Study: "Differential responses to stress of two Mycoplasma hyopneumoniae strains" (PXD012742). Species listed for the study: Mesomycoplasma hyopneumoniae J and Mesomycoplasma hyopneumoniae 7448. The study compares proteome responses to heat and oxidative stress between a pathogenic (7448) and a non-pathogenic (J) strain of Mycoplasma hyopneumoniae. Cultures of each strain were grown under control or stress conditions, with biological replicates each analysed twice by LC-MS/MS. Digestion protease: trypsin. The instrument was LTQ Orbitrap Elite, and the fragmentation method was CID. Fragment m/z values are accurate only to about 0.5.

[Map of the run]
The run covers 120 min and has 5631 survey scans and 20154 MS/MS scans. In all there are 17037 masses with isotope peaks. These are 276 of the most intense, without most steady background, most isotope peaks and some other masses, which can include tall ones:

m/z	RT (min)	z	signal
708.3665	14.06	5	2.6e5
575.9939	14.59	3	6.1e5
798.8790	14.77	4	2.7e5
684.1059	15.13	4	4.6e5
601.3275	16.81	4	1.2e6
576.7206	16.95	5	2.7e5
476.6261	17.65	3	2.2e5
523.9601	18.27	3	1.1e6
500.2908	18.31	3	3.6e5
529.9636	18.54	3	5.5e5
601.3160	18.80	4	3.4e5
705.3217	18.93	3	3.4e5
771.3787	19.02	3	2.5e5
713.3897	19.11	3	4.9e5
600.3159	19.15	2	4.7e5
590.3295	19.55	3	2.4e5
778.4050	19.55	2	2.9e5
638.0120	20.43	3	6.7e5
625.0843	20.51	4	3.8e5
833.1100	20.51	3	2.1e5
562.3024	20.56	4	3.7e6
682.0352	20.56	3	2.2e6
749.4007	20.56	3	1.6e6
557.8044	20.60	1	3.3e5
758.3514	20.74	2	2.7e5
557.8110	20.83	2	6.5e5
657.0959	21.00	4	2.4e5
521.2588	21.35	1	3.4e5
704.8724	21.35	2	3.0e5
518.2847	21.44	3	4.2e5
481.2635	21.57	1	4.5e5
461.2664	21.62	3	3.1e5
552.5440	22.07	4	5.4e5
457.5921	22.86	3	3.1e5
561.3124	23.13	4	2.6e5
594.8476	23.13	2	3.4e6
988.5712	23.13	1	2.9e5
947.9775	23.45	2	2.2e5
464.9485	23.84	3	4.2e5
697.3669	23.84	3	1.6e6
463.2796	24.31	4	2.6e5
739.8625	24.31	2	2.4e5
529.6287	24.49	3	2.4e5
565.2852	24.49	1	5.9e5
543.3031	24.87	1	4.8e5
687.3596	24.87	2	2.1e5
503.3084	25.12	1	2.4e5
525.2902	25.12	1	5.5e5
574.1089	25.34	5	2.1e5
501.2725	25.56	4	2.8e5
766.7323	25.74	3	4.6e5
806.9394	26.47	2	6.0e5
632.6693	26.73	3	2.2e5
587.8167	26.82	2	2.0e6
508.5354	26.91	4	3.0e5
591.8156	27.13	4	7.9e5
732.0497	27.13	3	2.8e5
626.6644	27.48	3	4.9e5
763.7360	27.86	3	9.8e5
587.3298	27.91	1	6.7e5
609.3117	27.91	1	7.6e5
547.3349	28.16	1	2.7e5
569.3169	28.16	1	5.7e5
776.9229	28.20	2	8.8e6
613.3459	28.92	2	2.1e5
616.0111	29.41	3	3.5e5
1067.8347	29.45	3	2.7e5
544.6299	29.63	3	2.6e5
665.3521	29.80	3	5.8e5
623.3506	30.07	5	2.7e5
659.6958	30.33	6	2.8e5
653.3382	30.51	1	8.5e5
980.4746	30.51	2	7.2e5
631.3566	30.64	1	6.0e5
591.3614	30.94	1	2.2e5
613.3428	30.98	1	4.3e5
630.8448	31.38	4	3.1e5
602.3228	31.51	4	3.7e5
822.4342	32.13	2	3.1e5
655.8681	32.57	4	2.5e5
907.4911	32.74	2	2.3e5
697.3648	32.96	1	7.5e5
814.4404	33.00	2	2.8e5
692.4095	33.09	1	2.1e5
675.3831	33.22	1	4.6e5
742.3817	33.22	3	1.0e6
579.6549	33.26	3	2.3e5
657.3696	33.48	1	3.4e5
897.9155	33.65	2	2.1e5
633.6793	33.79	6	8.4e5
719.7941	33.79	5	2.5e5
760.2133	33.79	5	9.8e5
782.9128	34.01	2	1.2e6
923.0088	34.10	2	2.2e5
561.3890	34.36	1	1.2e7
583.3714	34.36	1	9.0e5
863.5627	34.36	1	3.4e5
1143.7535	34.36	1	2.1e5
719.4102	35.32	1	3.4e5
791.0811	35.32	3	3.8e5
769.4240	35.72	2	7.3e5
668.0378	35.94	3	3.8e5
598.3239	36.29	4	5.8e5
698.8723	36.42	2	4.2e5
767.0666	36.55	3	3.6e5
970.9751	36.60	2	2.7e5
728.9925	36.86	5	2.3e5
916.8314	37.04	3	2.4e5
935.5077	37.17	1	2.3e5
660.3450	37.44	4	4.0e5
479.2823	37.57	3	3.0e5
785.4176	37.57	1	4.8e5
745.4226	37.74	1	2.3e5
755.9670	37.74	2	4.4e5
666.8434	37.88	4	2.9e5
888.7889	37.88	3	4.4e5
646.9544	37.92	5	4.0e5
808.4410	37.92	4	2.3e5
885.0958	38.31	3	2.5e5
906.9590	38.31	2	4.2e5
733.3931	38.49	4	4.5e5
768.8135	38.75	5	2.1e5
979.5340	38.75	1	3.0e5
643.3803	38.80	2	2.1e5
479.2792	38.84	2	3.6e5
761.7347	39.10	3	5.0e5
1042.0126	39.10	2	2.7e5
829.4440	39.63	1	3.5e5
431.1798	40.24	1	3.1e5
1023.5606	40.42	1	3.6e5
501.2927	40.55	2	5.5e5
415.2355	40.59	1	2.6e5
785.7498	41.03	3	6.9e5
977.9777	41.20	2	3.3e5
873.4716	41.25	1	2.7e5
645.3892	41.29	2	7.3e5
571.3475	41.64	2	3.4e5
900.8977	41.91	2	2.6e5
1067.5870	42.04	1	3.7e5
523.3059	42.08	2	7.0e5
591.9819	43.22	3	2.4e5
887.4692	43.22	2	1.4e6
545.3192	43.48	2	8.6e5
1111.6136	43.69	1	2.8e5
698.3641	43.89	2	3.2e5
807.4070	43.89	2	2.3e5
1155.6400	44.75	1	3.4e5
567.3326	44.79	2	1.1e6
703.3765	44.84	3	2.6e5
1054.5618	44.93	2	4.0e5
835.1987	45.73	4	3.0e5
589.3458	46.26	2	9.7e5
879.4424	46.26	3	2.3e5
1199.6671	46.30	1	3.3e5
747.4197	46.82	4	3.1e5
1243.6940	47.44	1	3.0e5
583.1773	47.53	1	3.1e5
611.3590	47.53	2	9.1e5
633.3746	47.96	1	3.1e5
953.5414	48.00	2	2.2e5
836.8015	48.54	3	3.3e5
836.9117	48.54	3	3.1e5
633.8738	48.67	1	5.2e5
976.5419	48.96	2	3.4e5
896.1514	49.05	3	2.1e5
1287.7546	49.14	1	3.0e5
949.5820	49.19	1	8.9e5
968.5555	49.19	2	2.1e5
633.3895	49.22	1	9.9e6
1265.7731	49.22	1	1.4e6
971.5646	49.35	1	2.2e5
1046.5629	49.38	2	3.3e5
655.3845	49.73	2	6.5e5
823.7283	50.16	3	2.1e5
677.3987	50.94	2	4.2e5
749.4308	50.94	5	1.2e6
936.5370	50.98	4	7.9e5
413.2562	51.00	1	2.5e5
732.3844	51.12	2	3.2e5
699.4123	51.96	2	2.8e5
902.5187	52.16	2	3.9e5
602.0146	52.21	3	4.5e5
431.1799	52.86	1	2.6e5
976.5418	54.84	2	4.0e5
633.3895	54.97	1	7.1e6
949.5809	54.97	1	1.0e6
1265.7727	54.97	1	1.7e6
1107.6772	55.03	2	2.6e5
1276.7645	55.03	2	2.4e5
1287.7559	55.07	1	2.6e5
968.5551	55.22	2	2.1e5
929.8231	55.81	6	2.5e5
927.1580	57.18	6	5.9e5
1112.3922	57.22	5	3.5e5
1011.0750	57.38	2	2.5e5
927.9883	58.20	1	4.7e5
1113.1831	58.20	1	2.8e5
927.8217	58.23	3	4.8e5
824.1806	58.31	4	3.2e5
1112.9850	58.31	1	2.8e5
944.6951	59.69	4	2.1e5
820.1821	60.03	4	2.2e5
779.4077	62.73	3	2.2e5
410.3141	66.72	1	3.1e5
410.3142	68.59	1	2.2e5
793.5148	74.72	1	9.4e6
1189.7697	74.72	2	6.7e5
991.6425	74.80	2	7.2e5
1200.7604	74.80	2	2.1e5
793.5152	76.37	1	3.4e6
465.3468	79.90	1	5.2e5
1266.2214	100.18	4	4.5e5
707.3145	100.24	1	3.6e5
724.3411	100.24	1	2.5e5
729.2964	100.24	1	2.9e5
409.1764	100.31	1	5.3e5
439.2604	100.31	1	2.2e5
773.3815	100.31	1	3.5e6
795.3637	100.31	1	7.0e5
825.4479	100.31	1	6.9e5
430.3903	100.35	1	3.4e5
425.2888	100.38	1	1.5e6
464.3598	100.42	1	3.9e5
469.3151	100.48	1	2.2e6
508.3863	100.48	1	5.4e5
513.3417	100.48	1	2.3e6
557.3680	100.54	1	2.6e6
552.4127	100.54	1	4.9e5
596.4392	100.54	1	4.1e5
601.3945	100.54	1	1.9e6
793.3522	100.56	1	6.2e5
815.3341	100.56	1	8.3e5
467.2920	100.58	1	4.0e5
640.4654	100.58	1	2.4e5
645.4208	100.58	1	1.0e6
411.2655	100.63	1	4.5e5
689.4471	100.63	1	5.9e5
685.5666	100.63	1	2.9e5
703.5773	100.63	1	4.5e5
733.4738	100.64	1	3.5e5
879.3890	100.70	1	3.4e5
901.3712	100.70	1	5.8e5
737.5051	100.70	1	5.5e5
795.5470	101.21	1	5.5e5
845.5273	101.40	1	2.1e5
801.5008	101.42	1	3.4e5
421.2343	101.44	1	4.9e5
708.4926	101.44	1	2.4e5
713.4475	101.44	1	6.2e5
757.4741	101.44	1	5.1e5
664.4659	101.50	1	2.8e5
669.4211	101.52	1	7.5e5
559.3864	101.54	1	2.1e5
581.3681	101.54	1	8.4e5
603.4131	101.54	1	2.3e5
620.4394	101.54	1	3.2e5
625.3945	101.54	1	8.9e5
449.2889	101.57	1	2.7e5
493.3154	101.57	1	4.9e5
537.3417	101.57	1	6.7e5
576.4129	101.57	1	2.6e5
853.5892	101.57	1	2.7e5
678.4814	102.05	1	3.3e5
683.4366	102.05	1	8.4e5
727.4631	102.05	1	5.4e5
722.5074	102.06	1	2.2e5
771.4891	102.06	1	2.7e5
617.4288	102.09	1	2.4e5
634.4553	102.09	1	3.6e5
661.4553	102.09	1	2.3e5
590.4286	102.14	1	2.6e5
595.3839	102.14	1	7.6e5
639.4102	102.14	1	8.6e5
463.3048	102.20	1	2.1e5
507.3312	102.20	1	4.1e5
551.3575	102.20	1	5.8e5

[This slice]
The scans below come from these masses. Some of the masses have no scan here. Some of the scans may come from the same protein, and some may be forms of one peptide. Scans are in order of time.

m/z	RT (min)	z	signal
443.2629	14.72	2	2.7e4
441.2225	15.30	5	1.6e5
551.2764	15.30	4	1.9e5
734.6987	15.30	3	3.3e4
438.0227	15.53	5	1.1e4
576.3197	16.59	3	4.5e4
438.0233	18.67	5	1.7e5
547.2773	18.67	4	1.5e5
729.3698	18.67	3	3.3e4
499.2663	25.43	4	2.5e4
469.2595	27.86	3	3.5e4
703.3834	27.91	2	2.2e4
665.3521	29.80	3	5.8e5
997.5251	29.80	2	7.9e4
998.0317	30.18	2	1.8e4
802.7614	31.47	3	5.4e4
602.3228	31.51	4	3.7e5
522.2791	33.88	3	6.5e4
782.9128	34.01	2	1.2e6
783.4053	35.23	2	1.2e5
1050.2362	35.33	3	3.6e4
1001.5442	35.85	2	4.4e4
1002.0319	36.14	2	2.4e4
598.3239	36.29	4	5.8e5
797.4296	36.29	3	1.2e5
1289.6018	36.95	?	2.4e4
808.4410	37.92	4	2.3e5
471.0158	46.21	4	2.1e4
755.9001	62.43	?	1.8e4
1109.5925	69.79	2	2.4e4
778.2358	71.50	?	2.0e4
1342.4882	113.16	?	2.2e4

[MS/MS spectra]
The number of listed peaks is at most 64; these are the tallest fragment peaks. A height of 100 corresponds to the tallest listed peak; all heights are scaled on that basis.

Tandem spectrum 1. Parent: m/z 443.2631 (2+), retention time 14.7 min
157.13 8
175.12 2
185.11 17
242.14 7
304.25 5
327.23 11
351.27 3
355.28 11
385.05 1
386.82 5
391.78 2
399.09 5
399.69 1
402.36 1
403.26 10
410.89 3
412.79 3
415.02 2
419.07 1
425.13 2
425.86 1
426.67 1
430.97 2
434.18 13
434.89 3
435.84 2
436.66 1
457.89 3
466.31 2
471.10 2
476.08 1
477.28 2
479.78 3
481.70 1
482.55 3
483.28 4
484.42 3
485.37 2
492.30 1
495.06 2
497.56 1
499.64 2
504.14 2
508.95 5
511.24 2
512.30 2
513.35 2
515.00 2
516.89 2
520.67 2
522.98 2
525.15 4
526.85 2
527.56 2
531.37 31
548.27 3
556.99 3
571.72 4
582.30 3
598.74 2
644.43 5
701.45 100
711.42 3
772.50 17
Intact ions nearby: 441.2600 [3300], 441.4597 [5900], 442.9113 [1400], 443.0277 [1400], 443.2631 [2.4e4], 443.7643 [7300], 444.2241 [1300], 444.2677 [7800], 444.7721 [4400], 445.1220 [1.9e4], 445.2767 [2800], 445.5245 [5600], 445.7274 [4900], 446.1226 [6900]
Fragment assignments: 701.45 y6+; 531.37 y4+; 185.11 b2+; 772.50 y7+; 434.18 precursor-H2O++; 327.23 a4+; 355.28 b4+; 403.26 y3+; 157.13 a2+ or y1-H2O+; 242.14 b3+; 304.25 y2+; 386.82 y7++; 644.43 y5+; 483.28 b5+; 351.27 y6++; 582.30 b6+; 711.42 b7+
Ranked matches:
1. IAGLQVER, probability 99%
Source protein: Chaperone protein DnaK (dnaK, Q4A8U5)

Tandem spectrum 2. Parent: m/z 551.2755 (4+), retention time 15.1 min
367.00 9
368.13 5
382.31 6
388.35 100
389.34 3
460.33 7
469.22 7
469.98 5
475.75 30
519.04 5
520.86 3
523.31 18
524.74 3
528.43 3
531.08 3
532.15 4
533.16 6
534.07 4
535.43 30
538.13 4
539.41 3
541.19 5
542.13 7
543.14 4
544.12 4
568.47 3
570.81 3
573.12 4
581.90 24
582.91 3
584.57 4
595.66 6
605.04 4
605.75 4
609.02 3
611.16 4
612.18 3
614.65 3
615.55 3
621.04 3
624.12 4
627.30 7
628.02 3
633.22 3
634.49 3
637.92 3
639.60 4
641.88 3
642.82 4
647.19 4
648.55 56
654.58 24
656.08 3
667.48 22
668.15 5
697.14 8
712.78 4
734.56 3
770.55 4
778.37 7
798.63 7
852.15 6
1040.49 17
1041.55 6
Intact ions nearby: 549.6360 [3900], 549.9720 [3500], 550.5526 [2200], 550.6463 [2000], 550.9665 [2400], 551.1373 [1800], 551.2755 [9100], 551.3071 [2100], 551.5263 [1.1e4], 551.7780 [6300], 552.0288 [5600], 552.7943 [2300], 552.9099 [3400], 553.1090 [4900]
Fragment assignments: 388.35 y10+++; 648.55 y16-H2O+++; 475.75 y12+++; 581.90 y10++ or b14+++; 654.58 y16+++; 1040.49 b8+; 697.14 y17+++; 778.37 b6+; 460.33 y4+; 1041.55 b8+ isotope
Ranked matches:
1. IKEEYDFDPKSDKM(ox)ALTR, probability 99%
Source protein: Chaperone protein DnaK (dnaK, Q4A8U5)

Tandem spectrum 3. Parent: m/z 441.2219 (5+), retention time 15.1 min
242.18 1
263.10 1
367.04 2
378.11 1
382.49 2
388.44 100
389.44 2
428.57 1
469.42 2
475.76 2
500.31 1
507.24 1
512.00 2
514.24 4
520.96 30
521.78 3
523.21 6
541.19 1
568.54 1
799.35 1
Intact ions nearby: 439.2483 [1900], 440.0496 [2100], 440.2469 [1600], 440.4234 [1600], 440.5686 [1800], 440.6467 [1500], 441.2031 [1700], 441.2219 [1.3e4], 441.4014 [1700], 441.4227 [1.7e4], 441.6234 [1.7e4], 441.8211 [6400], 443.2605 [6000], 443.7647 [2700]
Fragment assignments: 388.44 y10+++; 520.96 b8++; 514.24 y13+++; 475.76 y12+++
Ranked matches:
1. IKEEYDFDPKSDKM(ox)ALTR, probability 90%
Source protein: Chaperone protein DnaK (dnaK, Q4A8U5)

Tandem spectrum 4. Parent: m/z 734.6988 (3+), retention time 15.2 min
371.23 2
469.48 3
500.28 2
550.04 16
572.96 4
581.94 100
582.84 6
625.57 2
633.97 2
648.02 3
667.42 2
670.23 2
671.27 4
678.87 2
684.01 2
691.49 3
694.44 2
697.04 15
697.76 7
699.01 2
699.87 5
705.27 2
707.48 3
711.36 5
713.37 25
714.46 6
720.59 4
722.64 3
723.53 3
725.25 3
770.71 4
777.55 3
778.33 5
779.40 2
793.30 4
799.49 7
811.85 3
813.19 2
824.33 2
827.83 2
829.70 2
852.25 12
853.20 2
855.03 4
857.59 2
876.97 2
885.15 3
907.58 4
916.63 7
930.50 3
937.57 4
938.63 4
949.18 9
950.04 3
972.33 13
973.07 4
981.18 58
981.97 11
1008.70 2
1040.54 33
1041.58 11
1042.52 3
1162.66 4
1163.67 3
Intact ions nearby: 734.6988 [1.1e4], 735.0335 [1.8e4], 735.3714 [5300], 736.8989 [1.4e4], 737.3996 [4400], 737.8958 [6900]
The same neutral mass as scan 2, at another charge and at about the same time. Shared peaks include scan 2's b6+, b8+ and y17+++.
Fragment assignments: 581.94 y10++ or b14+++; 981.18 y16++; 1040.54 b8+; 697.04 y17+++; 972.33 y16-H2O++ or y16-NH3++; 852.25 y14++; 1041.58 b8+ isotope; 916.63 y15++; 778.33 b6+; 937.57 y8+; 1162.66 y10+; 1163.67 y10+ isotope; 500.28 b4+; 779.40 b6+ isotope
Ranked matches:
1. IKEEYDFDPKSDKM(ox)ALTR, probability 90%
Source protein: Chaperone protein DnaK (dnaK, Q4A8U5)

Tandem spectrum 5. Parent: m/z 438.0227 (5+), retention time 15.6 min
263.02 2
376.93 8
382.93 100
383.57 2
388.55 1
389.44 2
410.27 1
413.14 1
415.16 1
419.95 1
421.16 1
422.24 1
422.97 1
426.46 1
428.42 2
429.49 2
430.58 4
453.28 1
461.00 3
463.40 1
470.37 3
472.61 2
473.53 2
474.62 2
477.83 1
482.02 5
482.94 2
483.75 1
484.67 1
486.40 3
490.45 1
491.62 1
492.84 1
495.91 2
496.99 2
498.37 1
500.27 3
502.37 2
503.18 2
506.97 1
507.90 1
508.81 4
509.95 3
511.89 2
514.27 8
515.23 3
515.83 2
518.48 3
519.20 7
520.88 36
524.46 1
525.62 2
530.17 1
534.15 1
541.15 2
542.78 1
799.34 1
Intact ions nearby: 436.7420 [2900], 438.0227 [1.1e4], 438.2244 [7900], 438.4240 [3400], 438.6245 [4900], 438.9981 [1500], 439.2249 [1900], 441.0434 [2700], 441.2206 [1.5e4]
Relative to scan 3, this peptide measures about 16.00 Da lighter. Recurring here: that scan's b8++. Moved by the same mass, divided by the ion's charge: that scan's y10+++ to 382.93, y12+++ to 470.37, y13+++ to 508.81.
Fragment assignments: 382.93 y10+++; 520.88 b8++; 376.93 y10-H2O+++; 508.81 y13+++; 500.27 b4+; 470.37 y12+++
Ranked matches:
1. IKEEYDFDPKSDKMALTR, probability 90%
Source protein: Chaperone protein DnaK (dnaK, Q4A8U5)

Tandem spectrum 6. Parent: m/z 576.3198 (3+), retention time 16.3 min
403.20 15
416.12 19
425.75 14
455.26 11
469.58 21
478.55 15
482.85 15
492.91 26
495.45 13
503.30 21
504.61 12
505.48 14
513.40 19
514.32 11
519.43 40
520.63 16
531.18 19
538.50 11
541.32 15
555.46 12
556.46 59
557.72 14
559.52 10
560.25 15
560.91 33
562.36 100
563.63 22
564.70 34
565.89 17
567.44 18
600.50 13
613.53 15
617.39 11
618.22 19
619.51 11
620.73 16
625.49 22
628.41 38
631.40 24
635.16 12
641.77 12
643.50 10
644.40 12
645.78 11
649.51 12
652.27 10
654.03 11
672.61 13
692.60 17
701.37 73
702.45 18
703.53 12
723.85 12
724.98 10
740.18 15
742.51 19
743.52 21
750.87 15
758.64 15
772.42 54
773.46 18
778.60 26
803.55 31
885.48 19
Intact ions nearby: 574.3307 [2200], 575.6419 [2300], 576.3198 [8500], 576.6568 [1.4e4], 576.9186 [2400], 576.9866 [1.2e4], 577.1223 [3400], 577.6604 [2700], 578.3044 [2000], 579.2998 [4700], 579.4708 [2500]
Compared with scan 1, this peptide measures about 841.43 Da heavier. Recurring here: that scan's y3+, y4+, y5+, y6+ and y7+.
Fragment assignments: 701.37 y6+; 772.42 y7+; 885.48 y8+; 531.18 y4+; 773.46 y7+ isotope; 702.45 y6+ isotope; 403.20 y3+; 649.51 y12++; 644.40 y5+
Ranked matches:
1. EATKNAGK(ac)IAGLQVER, probability 55%
2. (ac)-EATKNAGKIAGLQVER, probability 35%
3. EATK(ac)NAGKIAGLQVER, probability 5%
These differ only in where the modification sits.
Source protein: Chaperone protein DnaK (dnaK, Q4A8U5)

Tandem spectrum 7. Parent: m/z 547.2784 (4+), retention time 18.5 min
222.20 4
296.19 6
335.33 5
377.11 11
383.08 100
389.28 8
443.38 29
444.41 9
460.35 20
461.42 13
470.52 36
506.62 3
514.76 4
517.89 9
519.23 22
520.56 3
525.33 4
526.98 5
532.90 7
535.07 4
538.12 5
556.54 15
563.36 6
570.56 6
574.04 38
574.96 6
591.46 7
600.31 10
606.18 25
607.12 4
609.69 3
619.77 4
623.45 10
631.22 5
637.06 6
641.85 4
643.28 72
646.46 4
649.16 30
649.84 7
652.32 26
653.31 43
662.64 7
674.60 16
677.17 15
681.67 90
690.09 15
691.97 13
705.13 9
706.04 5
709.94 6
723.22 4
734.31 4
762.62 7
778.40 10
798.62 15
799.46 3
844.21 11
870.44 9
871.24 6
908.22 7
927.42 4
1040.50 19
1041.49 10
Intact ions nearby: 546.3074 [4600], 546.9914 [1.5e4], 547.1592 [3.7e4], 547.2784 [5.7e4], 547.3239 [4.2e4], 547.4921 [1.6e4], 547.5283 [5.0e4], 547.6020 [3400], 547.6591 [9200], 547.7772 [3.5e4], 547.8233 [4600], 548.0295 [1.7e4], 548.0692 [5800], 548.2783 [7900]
Relative to scan 2, the neutral mass is about 15.99 Da lighter. The peaks in common include scan 2's b6+, b8+ and y4+. Shifted by that mass, divided by the ion's charge: scan 2's y10+++ to 383.08, y12+++ to 470.52, y16+++ to 649.16, y17+++ to 691.97.
Fragment assignments: 383.08 y10+++; 574.04 y10++; 470.52 y12+++; 649.16 y16+++; 606.18 y15+++; 460.35 y4+; 1040.50 b8+; 798.62 b13++; 677.17 b11++; 691.97 y17+++; 844.21 y14++; 1041.49 b8+ isotope; 778.40 b6+; 705.13 y12++; 389.28 y3+; 762.62 y13++; 591.46 y5+; 296.19 y5++; 525.33 y9++; 734.31 b12++
Ranked matches:
1. IKEEYDFDPKSDKMALTR, probability 99%
Source protein: Chaperone protein DnaK (dnaK, Q4A8U5)

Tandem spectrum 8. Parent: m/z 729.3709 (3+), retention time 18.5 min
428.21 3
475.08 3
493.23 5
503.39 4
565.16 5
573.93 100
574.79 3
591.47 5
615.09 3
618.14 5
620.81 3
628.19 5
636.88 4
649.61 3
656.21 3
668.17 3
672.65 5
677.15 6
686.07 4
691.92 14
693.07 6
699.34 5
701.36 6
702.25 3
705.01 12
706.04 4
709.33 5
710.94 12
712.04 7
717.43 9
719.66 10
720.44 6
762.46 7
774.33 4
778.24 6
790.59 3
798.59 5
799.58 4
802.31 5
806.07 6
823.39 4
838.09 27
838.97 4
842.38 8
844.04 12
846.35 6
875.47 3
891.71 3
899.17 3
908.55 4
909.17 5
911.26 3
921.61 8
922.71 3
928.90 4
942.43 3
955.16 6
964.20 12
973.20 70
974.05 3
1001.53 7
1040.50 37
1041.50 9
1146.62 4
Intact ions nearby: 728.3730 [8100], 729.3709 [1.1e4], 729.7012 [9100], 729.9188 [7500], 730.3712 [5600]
The same neutral mass as scan 7, in a different charge state and at about the same time. Shared peaks include scan 7's b8+, y5+, y10++, y12++, y13++, y14++ and y17+++.
Fragment assignments: 573.93 y10++; 973.20 y16++; 1040.50 b8+; 691.92 y17+++; 705.01 y12++; 844.04 y14++; 964.20 y16-H2O++; 719.66 y6+; 1041.50 b8+ isotope; 921.61 y8+; 762.46 y13++; 591.47 y5+; 1146.62 y10+; 922.71 y8+ isotope
Ranked matches:
1. IKEEYDFDPKSDKMALTR, probability 99%
Source protein: Chaperone protein DnaK (dnaK, Q4A8U5)

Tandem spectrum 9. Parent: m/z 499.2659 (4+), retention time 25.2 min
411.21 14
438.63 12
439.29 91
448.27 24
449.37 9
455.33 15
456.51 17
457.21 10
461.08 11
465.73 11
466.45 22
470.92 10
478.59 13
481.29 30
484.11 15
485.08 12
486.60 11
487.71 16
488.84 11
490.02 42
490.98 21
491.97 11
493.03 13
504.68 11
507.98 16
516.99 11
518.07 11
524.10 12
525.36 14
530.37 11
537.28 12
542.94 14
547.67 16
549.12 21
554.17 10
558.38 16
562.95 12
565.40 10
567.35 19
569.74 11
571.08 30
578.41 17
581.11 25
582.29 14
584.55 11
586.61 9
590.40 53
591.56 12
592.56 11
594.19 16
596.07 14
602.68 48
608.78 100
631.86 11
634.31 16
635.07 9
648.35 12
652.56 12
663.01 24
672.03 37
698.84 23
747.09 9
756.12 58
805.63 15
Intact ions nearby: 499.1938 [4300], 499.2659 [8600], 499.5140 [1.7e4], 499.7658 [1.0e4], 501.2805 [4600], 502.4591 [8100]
Fragment assignments: 608.78 y16+++; 756.12 y13++; 590.40 y10++; 672.03 y11++; 448.27 y4+; 805.63 y14++; 516.99 y9++; 449.37 y4+ isotope
Ranked matches:
1. AVITVPAYFDNAQREATK, probability 99%
Source protein: Chaperone protein DnaK (dnaK, Q4A8U5)

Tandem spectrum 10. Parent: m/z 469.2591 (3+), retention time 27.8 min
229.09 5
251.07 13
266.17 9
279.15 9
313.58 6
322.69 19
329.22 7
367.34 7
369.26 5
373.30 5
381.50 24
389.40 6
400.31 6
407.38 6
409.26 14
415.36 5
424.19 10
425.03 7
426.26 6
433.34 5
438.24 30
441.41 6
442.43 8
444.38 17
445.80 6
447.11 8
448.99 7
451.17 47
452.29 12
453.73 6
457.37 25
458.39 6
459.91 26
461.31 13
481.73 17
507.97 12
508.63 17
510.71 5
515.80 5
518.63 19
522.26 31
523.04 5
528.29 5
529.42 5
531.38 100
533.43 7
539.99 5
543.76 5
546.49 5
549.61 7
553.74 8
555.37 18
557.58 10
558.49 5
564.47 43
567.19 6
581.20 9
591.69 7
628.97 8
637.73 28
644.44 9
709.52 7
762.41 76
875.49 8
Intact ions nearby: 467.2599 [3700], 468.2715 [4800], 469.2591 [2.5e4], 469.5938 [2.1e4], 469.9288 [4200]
Fragment assignments: 531.38 y5+; 762.41 b6+; 564.47 y10++; 438.24 b7++; 637.73 b11++ or y11-NH3++; 322.69 y6++; 444.38 y4+; 481.73 b8++; 251.07 a2+; 266.17 y5++; 644.44 y6+; 581.20 b10++; 279.15 b2+; 875.49 b7+; 407.38 b3+; 373.30 y3+
Ranked matches:
1. DYKPEEISAKIL, probability 99%
Source protein: Chaperone protein DnaK (dnaK, Q4A8U5)

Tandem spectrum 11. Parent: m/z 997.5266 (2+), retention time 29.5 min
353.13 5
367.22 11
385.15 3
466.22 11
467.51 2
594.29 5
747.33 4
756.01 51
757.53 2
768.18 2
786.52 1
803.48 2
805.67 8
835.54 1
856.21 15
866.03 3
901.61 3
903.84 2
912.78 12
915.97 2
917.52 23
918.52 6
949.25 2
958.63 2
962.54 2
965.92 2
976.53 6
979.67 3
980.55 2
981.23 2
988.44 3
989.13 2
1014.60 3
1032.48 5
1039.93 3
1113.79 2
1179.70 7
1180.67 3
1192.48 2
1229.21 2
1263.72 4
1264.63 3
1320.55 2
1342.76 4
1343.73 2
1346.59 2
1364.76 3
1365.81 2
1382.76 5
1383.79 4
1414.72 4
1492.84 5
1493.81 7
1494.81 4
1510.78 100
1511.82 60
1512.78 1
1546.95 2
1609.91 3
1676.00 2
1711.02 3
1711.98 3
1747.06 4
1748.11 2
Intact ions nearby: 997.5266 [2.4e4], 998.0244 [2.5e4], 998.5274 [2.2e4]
Fragment assignments: 1510.78 y13+; 1511.82 y13+ isotope; 756.01 y13++; 917.52 y8+; 856.21 y15++; 912.78 y16++; 466.22 b5-H2O+; 367.22 b4-H2O+; 805.67 y14++; 1493.81 y13-NH3+; 1179.70 y10+; 918.52 y8+ isotope; 1492.84 y13-H2O+; 1032.48 y9+; 1747.06 b16+; 1494.81 y13-NH3+ isotope; 1342.76 y11+; 1711.02 y15+; 1180.67 y10+ isotope; 1609.91 y14+; 1711.98 y15+ isotope; 1014.60 y9-H2O+; 1748.11 b16+ isotope; 962.54 b9+; 1546.95 b14+; 803.48 y7+; 1676.00 b15+; 1343.73 y11+ isotope
Ranked matches:
1. AVITVPAYFDNAQREATK, probability 99%
Source protein: Chaperone protein DnaK (dnaK, Q4A8U5)

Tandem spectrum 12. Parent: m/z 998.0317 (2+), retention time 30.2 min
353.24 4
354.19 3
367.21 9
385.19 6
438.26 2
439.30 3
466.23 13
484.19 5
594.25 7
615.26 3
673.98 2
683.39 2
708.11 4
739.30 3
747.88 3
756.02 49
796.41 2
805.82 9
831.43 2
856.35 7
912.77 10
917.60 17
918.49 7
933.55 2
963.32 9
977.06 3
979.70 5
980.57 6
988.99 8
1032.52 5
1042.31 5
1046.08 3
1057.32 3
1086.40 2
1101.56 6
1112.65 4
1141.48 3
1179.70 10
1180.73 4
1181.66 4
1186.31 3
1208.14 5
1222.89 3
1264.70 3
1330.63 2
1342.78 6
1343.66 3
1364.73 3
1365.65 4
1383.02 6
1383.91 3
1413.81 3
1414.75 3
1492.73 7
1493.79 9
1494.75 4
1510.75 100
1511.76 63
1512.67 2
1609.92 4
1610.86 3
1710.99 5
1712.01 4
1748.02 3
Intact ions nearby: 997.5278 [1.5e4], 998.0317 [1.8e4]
Fragment assignments: 1510.75 y13+; 1511.76 y13+ isotope; 756.02 y13++; 917.60 y8+; 466.23 b5-H2O+; 912.77 y16++; 1179.70 y10+; 805.82 y14++; 1493.79 y13-NH3+; 367.21 b4-H2O+; 1492.73 y13-H2O+; 918.49 y8+ isotope; 1342.78 y11+; 385.19 b4+; 1032.52 y9+; 484.19 b5+; 1710.99 y15+; 1494.75 y13-NH3+ isotope; 1180.73 y10+ isotope; 1712.01 y15+ isotope; 1609.92 y14+; 1343.66 y11+ isotope; 1413.81 y12+; 1414.75 y12+ isotope; 1610.86 y14+ isotope
Ranked matches:
1. AVITVPAYFDNAQREATK isolated at M+1, probability 95%
Source protein: Chaperone protein DnaK (dnaK, Q4A8U5)

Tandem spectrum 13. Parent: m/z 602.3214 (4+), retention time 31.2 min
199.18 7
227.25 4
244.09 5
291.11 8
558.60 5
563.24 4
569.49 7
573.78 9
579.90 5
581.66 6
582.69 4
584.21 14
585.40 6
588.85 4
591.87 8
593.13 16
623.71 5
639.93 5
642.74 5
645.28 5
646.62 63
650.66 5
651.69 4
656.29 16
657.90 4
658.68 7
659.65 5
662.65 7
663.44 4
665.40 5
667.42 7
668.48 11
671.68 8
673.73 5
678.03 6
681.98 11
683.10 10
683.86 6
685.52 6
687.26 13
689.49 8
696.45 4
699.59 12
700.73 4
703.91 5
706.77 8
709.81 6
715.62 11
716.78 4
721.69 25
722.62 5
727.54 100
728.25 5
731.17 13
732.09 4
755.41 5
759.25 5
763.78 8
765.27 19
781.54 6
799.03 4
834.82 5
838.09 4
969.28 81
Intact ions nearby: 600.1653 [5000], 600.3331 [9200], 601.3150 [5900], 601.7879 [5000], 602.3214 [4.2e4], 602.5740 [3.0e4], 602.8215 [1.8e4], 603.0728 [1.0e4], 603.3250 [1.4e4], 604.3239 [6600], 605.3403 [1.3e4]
Fragment assignments: 727.54 y20+++; 969.28 y18++; 646.62 y18+++; 765.27 y21+++; 668.48 b6+; 763.78 y13++; 706.77 y12++; 199.18 a2+; 227.25 b2+; 799.03 y14++
Ranked matches:
1. IINEPTAAALAFGLDKTEKEM(ox)K, probability 99%
Source protein: Chaperone protein DnaK (dnaK, Q4A8U5)

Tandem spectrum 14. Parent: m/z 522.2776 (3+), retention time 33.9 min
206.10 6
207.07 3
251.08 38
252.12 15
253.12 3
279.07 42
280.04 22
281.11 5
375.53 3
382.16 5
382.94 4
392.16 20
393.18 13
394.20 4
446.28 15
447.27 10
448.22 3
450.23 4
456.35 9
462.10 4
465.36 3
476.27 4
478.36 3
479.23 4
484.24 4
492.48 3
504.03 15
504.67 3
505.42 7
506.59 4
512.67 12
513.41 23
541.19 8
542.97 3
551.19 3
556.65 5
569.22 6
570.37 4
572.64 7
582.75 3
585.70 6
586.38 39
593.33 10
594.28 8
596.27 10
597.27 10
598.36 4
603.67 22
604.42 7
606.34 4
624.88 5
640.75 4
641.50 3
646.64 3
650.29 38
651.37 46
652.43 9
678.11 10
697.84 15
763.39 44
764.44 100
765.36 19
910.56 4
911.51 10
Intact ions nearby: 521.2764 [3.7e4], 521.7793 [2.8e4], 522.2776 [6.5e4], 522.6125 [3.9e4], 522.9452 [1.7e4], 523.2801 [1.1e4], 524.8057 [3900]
Compared with scan 11, the neutral mass is about 429.23 Da lighter. Shifted by that mass, divided by the ion's charge: scan 11's y13++ to 541.19 (y9++ here), y15++ to 641.50 (y11++ here), y16++ to 697.84 (y12++ here).
Fragment assignments: 697.84 y12++; 596.27 b11++; 456.35 a5+; 541.19 y9++; 641.50 y11++
Ranked matches:
1. AVITVPAYFDNAQR, probability 90%
Source protein: Chaperone protein DnaK (dnaK, Q4A8U5)

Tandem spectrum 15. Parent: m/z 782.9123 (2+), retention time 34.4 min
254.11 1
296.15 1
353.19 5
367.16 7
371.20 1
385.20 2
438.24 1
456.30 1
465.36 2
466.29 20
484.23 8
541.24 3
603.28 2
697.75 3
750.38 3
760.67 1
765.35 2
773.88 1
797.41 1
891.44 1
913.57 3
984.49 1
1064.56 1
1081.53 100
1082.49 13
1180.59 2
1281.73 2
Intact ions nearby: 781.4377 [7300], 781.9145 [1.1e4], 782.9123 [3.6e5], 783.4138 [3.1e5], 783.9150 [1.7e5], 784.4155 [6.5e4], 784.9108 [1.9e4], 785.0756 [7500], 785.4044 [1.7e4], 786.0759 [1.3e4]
Against scan 11, the neutral mass is about 429.23 Da lighter. Moved by the same mass, divided by the ion's charge: scan 11's y9+ to 603.28 (y5+ here), y10+ to 750.38 (y6+ here), y11+ to 913.57 (y7+ here), y13+ to 1081.53 (y9+ here), y13++ to 541.24 (y9++ here).
Fragment assignments: 1081.53 y9+; 466.29 b5-H2O+; 1082.49 y9+ isotope; 367.16 b4-H2O+; 541.24 y9++; 750.38 y6+; 913.57 y7+; 697.75 y12++; 1180.59 y10+; 603.28 y5+
Ranked matches:
1. AVITVPAYFDNAQR, probability 99%
Source protein: Chaperone protein DnaK (dnaK, Q4A8U5)

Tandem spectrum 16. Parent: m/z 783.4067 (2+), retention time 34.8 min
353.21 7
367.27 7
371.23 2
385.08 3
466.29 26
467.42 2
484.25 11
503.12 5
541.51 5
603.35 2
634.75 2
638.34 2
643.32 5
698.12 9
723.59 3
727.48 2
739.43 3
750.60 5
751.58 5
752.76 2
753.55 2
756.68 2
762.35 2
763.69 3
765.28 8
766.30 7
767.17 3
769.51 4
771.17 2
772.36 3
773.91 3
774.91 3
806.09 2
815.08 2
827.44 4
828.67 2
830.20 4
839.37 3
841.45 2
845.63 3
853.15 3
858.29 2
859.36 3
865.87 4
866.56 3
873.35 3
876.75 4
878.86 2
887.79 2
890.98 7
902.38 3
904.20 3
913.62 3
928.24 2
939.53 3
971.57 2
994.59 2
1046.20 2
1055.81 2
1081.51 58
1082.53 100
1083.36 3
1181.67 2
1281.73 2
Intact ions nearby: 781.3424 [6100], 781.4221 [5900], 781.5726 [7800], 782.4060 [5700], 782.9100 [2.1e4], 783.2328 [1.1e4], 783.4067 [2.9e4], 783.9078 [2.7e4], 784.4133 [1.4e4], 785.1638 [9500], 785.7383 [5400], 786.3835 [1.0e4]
Fragment assignments: 1081.51 y9+; 466.29 b5-H2O+; 484.25 b5+; 698.12 y12++; 367.27 b4-H2O+; 467.42 b5-H2O+ isotope; 1281.73 y11+; 603.35 y5+
Ranked matches:
1. AVITVPAYFDNAQR isolated at M+1, probability 30%
2. something else, probability 70%
Source protein: Chaperone protein DnaK (dnaK, Q4A8U5), if the peptide is right

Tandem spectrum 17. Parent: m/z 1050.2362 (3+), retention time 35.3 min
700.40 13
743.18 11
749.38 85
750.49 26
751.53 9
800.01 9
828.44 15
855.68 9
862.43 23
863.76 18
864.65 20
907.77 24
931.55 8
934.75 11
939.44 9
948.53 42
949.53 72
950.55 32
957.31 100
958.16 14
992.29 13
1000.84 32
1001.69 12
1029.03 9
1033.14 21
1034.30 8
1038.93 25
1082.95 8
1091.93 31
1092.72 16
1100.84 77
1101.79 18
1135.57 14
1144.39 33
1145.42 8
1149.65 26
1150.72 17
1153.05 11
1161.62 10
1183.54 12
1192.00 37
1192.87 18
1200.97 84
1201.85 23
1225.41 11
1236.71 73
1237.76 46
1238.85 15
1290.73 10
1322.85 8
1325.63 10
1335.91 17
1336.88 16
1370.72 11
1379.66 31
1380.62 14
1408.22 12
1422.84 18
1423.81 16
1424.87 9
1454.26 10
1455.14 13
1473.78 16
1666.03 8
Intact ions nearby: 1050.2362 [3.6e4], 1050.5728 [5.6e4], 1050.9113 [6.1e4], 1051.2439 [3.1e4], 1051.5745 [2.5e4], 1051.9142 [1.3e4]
Fragment assignments: 957.31 b17++; 749.38 y7+; 1200.97 b22++; 1100.84 b20++; 1236.71 y12+; 949.53 y9+; 1237.76 y12+ isotope; 1144.39 b21++; 1000.84 b18++; 950.55 y9+ isotope; 1379.66 b25++; 1149.65 y11+; 750.49 y7+ isotope; 907.77 b16++; 862.43 y8+; 1422.84 y14+; 1150.72 y11+ isotope; 1473.78 b27++; 1423.81 y14+ isotope; 828.44 b7+; 700.40 b6+; 1225.41 y23++; 743.18 b13++; 1161.62 y22++; 1454.26 y27++; 800.01 b14++; 1322.85 b24++; 931.55 y9-H2O+
Ranked matches:
1. LKEEAEKTKINLSNQSVSTVSLPFLGMGK, probability 99%
Source protein: Chaperone protein DnaK (dnaK, Q4A8U5)

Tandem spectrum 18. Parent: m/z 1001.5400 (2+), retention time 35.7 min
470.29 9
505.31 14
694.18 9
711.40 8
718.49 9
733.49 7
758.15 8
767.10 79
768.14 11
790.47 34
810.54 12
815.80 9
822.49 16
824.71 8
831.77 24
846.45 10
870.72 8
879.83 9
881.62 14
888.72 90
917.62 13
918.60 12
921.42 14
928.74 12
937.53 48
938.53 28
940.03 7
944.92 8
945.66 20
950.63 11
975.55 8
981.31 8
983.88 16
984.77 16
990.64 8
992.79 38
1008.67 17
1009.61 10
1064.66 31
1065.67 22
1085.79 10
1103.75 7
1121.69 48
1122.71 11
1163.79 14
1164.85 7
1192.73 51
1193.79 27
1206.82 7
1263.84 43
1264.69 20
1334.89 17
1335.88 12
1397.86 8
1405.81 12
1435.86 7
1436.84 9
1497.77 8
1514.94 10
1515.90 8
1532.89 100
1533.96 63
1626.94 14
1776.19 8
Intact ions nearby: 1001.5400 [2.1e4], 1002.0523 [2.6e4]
Fragment assignments: 1532.89 y15+; 888.72 y17++; 767.10 y15++; 1533.96 y15+ isotope; 1192.73 y11+; 1121.69 y10+; 937.53 y8+; 1263.84 y12+; 992.79 precursor-H2O++; 790.47 y7+; 938.53 y8+ isotope; 1193.79 y11+ isotope; 831.77 y16++; 1065.67 b11+; 1264.69 y12+ isotope; 1008.67 y9+; 1334.89 y13+; 822.49 y16-H2O++; 881.62 b9+; 505.31 y4+; 928.74 b18++; 810.54 b8+; 1335.88 y13+ isotope; 1122.71 y10+ isotope; 1514.94 y15-H2O+; 1009.61 y9+ isotope; 470.29 b4+; 718.49 y14++; 990.64 y9-H2O+; 758.15 y15-H2O++; 711.40 a7+; 1497.77 b15+; 733.49 y6+; 1103.75 y10-H2O+; 1435.86 y14+
Ranked matches:
1. IINEPTAAALAFGLDKTEK, probability 99%
Source protein: Chaperone protein DnaK (dnaK, Q4A8U5)

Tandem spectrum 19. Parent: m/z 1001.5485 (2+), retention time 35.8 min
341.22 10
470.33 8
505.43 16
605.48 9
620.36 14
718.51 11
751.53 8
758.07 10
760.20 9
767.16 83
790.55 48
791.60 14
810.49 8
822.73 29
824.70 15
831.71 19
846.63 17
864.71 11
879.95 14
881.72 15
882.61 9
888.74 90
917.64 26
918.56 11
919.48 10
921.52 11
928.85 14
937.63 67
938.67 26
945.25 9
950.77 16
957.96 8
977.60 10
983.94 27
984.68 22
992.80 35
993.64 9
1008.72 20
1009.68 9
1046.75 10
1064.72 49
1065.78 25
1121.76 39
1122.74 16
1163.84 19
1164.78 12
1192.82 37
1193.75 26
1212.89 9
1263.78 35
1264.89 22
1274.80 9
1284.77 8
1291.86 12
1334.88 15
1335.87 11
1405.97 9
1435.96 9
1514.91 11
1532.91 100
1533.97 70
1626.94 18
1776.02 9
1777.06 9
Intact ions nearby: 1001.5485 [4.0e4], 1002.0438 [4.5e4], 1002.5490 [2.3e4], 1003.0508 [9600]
Same precursor as scan 18 and at about the same time. Recurring here: scan 18's y12+, y13+, y14+, y14++, y15+, y15++, y16++ and y17++.
Fragment assignments: 1532.91 y15+; 888.74 y17++; 767.16 y15++; 1533.97 y15+ isotope; 937.63 y8+; 790.55 y7+; 1121.76 y10+; 1192.82 y11+; 992.80 precursor-H2O++; 1263.78 y12+; 822.73 y16-H2O++; 938.67 y8+ isotope; 1193.75 y11+ isotope; 1264.89 y12+ isotope; 1008.72 y9+; 831.71 y16++; 1122.74 y10+ isotope; 505.43 y4+; 1334.88 y13+; 881.72 b9+; 620.36 y5+; 791.60 y7+ isotope; 928.85 b18++; 718.51 y14++; 1514.91 y15-H2O+; 1335.87 y13+ isotope; 341.22 b3+; 977.60 b10-NH3+; 945.25 y18++; 1212.89 b12+; 1009.68 y9+ isotope; 882.61 b9+ isotope; 1776.02 y17+; 1777.06 y17+ isotope; 1435.96 y14+; 470.33 b4+; 810.49 b8+
Ranked matches:
1. IINEPTAAALAFGLDKTEK, probability 99%
Source protein: Chaperone protein DnaK (dnaK, Q4A8U5)

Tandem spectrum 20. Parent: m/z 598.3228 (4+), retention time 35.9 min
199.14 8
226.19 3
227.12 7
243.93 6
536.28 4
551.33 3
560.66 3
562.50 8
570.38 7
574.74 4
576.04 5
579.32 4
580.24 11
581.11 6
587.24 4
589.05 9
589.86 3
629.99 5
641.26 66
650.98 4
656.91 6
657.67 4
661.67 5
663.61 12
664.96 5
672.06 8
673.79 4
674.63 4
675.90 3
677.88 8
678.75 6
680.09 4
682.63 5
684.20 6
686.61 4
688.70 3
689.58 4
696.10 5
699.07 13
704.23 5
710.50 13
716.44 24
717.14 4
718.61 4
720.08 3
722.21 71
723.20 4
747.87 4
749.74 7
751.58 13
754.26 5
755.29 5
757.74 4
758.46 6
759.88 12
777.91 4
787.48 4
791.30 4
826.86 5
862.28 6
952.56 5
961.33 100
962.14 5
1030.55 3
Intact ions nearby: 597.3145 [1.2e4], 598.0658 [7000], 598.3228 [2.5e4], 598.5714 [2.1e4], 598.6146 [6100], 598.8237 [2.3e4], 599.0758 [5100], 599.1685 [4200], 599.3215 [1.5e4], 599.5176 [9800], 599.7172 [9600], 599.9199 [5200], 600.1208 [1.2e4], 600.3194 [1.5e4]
Relative to scan 13, the neutral mass is about 15.99 Da lighter. Shared peaks include scan 13's b2+. Moved by the same mass, divided by the ion's charge: that scan's y12++ to 699.07, y18++ to 961.33, y18+++ to 641.26, y20+++ to 722.21, y21+++ to 759.88.
Fragment assignments: 961.33 y18++; 722.21 y20+++; 641.26 y18+++; 699.07 y12++; 759.88 y21+++; 663.61 y11++; 199.14 a2+; 227.12 b2+
Ranked matches:
1. IINEPTAAALAFGLDKTEKEMK, probability 99%
Source protein: Chaperone protein DnaK (dnaK, Q4A8U5)

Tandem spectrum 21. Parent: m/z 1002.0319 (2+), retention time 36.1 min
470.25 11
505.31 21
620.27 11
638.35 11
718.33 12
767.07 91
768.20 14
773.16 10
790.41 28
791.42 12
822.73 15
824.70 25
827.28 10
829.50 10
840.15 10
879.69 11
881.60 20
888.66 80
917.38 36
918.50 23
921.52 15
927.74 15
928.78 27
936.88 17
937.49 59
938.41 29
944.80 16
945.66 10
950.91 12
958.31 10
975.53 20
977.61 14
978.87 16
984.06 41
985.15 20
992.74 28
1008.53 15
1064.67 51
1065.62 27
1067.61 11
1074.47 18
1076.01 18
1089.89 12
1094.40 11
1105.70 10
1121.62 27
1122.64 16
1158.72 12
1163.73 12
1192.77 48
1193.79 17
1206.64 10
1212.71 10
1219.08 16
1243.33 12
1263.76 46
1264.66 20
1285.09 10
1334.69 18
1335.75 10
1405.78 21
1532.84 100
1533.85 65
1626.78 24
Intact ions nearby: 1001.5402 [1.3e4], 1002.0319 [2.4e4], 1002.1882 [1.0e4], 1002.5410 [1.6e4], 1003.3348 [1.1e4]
Fragment assignments: 1532.84 y15+; 767.07 y15++; 888.66 y17++; 1533.85 y15+ isotope; 937.49 y8+; 1192.77 y11+; 1263.76 y12+; 938.41 y8+ isotope; 992.74 precursor-H2O++; 790.41 y7+; 1121.62 y10+; 505.31 y4+; 881.60 b9+; 1264.66 y12+ isotope; 1334.69 y13+; 1193.79 y11+ isotope; 1122.64 y10+ isotope; 1008.53 y9+; 977.61 b10-NH3+; 791.42 y7+ isotope; 620.27 y5+; 470.25 b4+; 1212.71 b12+; 1335.75 y13+ isotope
Ranked matches:
1. IINEPTAAALAFGLDKTEK isolated at M+1, probability 90%
Source protein: Chaperone protein DnaK (dnaK, Q4A8U5)

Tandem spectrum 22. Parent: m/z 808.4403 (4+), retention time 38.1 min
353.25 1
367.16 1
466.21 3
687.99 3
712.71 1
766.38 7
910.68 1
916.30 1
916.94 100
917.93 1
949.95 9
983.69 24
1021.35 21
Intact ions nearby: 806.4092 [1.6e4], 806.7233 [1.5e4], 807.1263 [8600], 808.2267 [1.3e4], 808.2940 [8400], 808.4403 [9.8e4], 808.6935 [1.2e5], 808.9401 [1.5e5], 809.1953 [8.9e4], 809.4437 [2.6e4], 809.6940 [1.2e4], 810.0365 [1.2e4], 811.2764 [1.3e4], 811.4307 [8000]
Fragment assignments: 916.94 y25+++; 949.95 y26+++; 466.21 b5-H2O+
Ranked matches:
1. AVITVPAYFDNAQREATKNAGKIAGLQVER, probability 60%
2. something else, probability 40%
Source protein: Chaperone protein DnaK (dnaK, Q4A8U5), if the peptide is right

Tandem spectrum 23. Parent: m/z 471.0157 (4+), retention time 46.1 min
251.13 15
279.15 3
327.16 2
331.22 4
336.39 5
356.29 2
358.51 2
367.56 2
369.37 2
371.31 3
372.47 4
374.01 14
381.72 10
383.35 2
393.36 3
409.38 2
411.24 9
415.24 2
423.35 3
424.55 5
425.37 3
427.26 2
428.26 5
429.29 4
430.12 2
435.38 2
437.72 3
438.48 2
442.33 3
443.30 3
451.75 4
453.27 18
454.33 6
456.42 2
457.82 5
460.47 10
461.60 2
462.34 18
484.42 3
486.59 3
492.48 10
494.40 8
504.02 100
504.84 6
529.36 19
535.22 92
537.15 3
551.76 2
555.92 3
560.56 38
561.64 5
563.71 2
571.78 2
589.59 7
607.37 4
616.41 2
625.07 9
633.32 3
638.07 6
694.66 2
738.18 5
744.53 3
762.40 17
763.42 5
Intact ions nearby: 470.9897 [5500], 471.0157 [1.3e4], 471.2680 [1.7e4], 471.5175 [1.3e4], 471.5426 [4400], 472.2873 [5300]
Against scan 10, this peptide measures about 475.28 Da heavier. Recurring here: that scan's b2+ and b6+. Shifted by that mass, divided by the ion's charge: that scan's y5++ to 504.02 (y9++ here), y6++ to 560.56 (y10++ here).
Fragment assignments: 504.02 y9++; 535.22 y14+++; 560.56 y10++; 762.40 b6+; 251.13 a2+; 374.01 y10+++; 460.47 y8++; 381.72 b6++; 492.48 y13+++; 625.07 y11++; 494.40 y4+; 763.42 b6+ isotope; 607.37 y5+; 279.15 b2+; 633.32 b5+; 423.35 y3+
Ranked matches:
1. DYKPEEISAKILAYLK, probability 99%
Source protein: Chaperone protein DnaK (dnaK, Q4A8U5)

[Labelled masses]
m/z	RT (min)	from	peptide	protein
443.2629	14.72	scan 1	IAGLQVER	dnaK
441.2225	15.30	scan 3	IKEEYDFDPKSDKM(ox)ALTR	dnaK
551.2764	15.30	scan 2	IKEEYDFDPKSDKM(ox)ALTR	dnaK
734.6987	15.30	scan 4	IKEEYDFDPKSDKM(ox)ALTR	dnaK
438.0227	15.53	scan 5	IKEEYDFDPKSDKMALTR	dnaK
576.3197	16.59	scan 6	EATKNAGK(ac)IAGLQVER (site uncertain)	dnaK
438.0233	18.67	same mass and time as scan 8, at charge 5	IKEEYDFDPKSDKMALTR	dnaK
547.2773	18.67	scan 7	IKEEYDFDPKSDKMALTR	dnaK
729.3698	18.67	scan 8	IKEEYDFDPKSDKMALTR	dnaK
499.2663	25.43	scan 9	AVITVPAYFDNAQREATK	dnaK
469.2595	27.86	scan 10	DYKPEEISAKIL	dnaK
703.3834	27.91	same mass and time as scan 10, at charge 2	DYKPEEISAKIL	dnaK
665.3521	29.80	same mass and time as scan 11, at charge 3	AVITVPAYFDNAQREATK	dnaK
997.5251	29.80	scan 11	AVITVPAYFDNAQREATK	dnaK
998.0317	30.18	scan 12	AVITVPAYFDNAQREATK isolated at M+1	dnaK
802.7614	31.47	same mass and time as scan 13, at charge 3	IINEPTAAALAFGLDKTEKEM(ox)K	dnaK
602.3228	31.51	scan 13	IINEPTAAALAFGLDKTEKEM(ox)K	dnaK
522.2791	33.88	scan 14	AVITVPAYFDNAQR	dnaK
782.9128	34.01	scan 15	AVITVPAYFDNAQR	dnaK
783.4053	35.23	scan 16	AVITVPAYFDNAQR isolated at M+1 (only a guess)	dnaK, if the peptide is right
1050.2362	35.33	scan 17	LKEEAEKTKINLSNQSVSTVSLPFLGMGK	dnaK
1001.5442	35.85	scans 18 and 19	IINEPTAAALAFGLDKTEK	dnaK
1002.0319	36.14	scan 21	IINEPTAAALAFGLDKTEK isolated at M+1	dnaK
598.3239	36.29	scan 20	IINEPTAAALAFGLDKTEKEMK	dnaK
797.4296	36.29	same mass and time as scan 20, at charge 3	IINEPTAAALAFGLDKTEKEMK	dnaK
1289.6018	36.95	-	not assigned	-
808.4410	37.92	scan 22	AVITVPAYFDNAQREATKNAGKIAGLQVER (uncertain)	dnaK, if the peptide is right
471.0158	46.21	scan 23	DYKPEEISAKILAYLK	dnaK
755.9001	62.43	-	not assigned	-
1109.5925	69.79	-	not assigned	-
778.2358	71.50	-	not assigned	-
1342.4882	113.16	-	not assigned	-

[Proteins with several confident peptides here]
- Scans 1, 2, 3, 4, 5, 6, 7, 8, 9, 10, 11, 12, 13, 14, 15, 17, 18, 19, 20, 21 and 23: 10 peptides of Chaperone protein DnaK (dnaK, Q4A8U5). These scans cover residues 85-100, 114-165 and 216-262 of its 600 residues. Scans 16 and 22 may belong here too.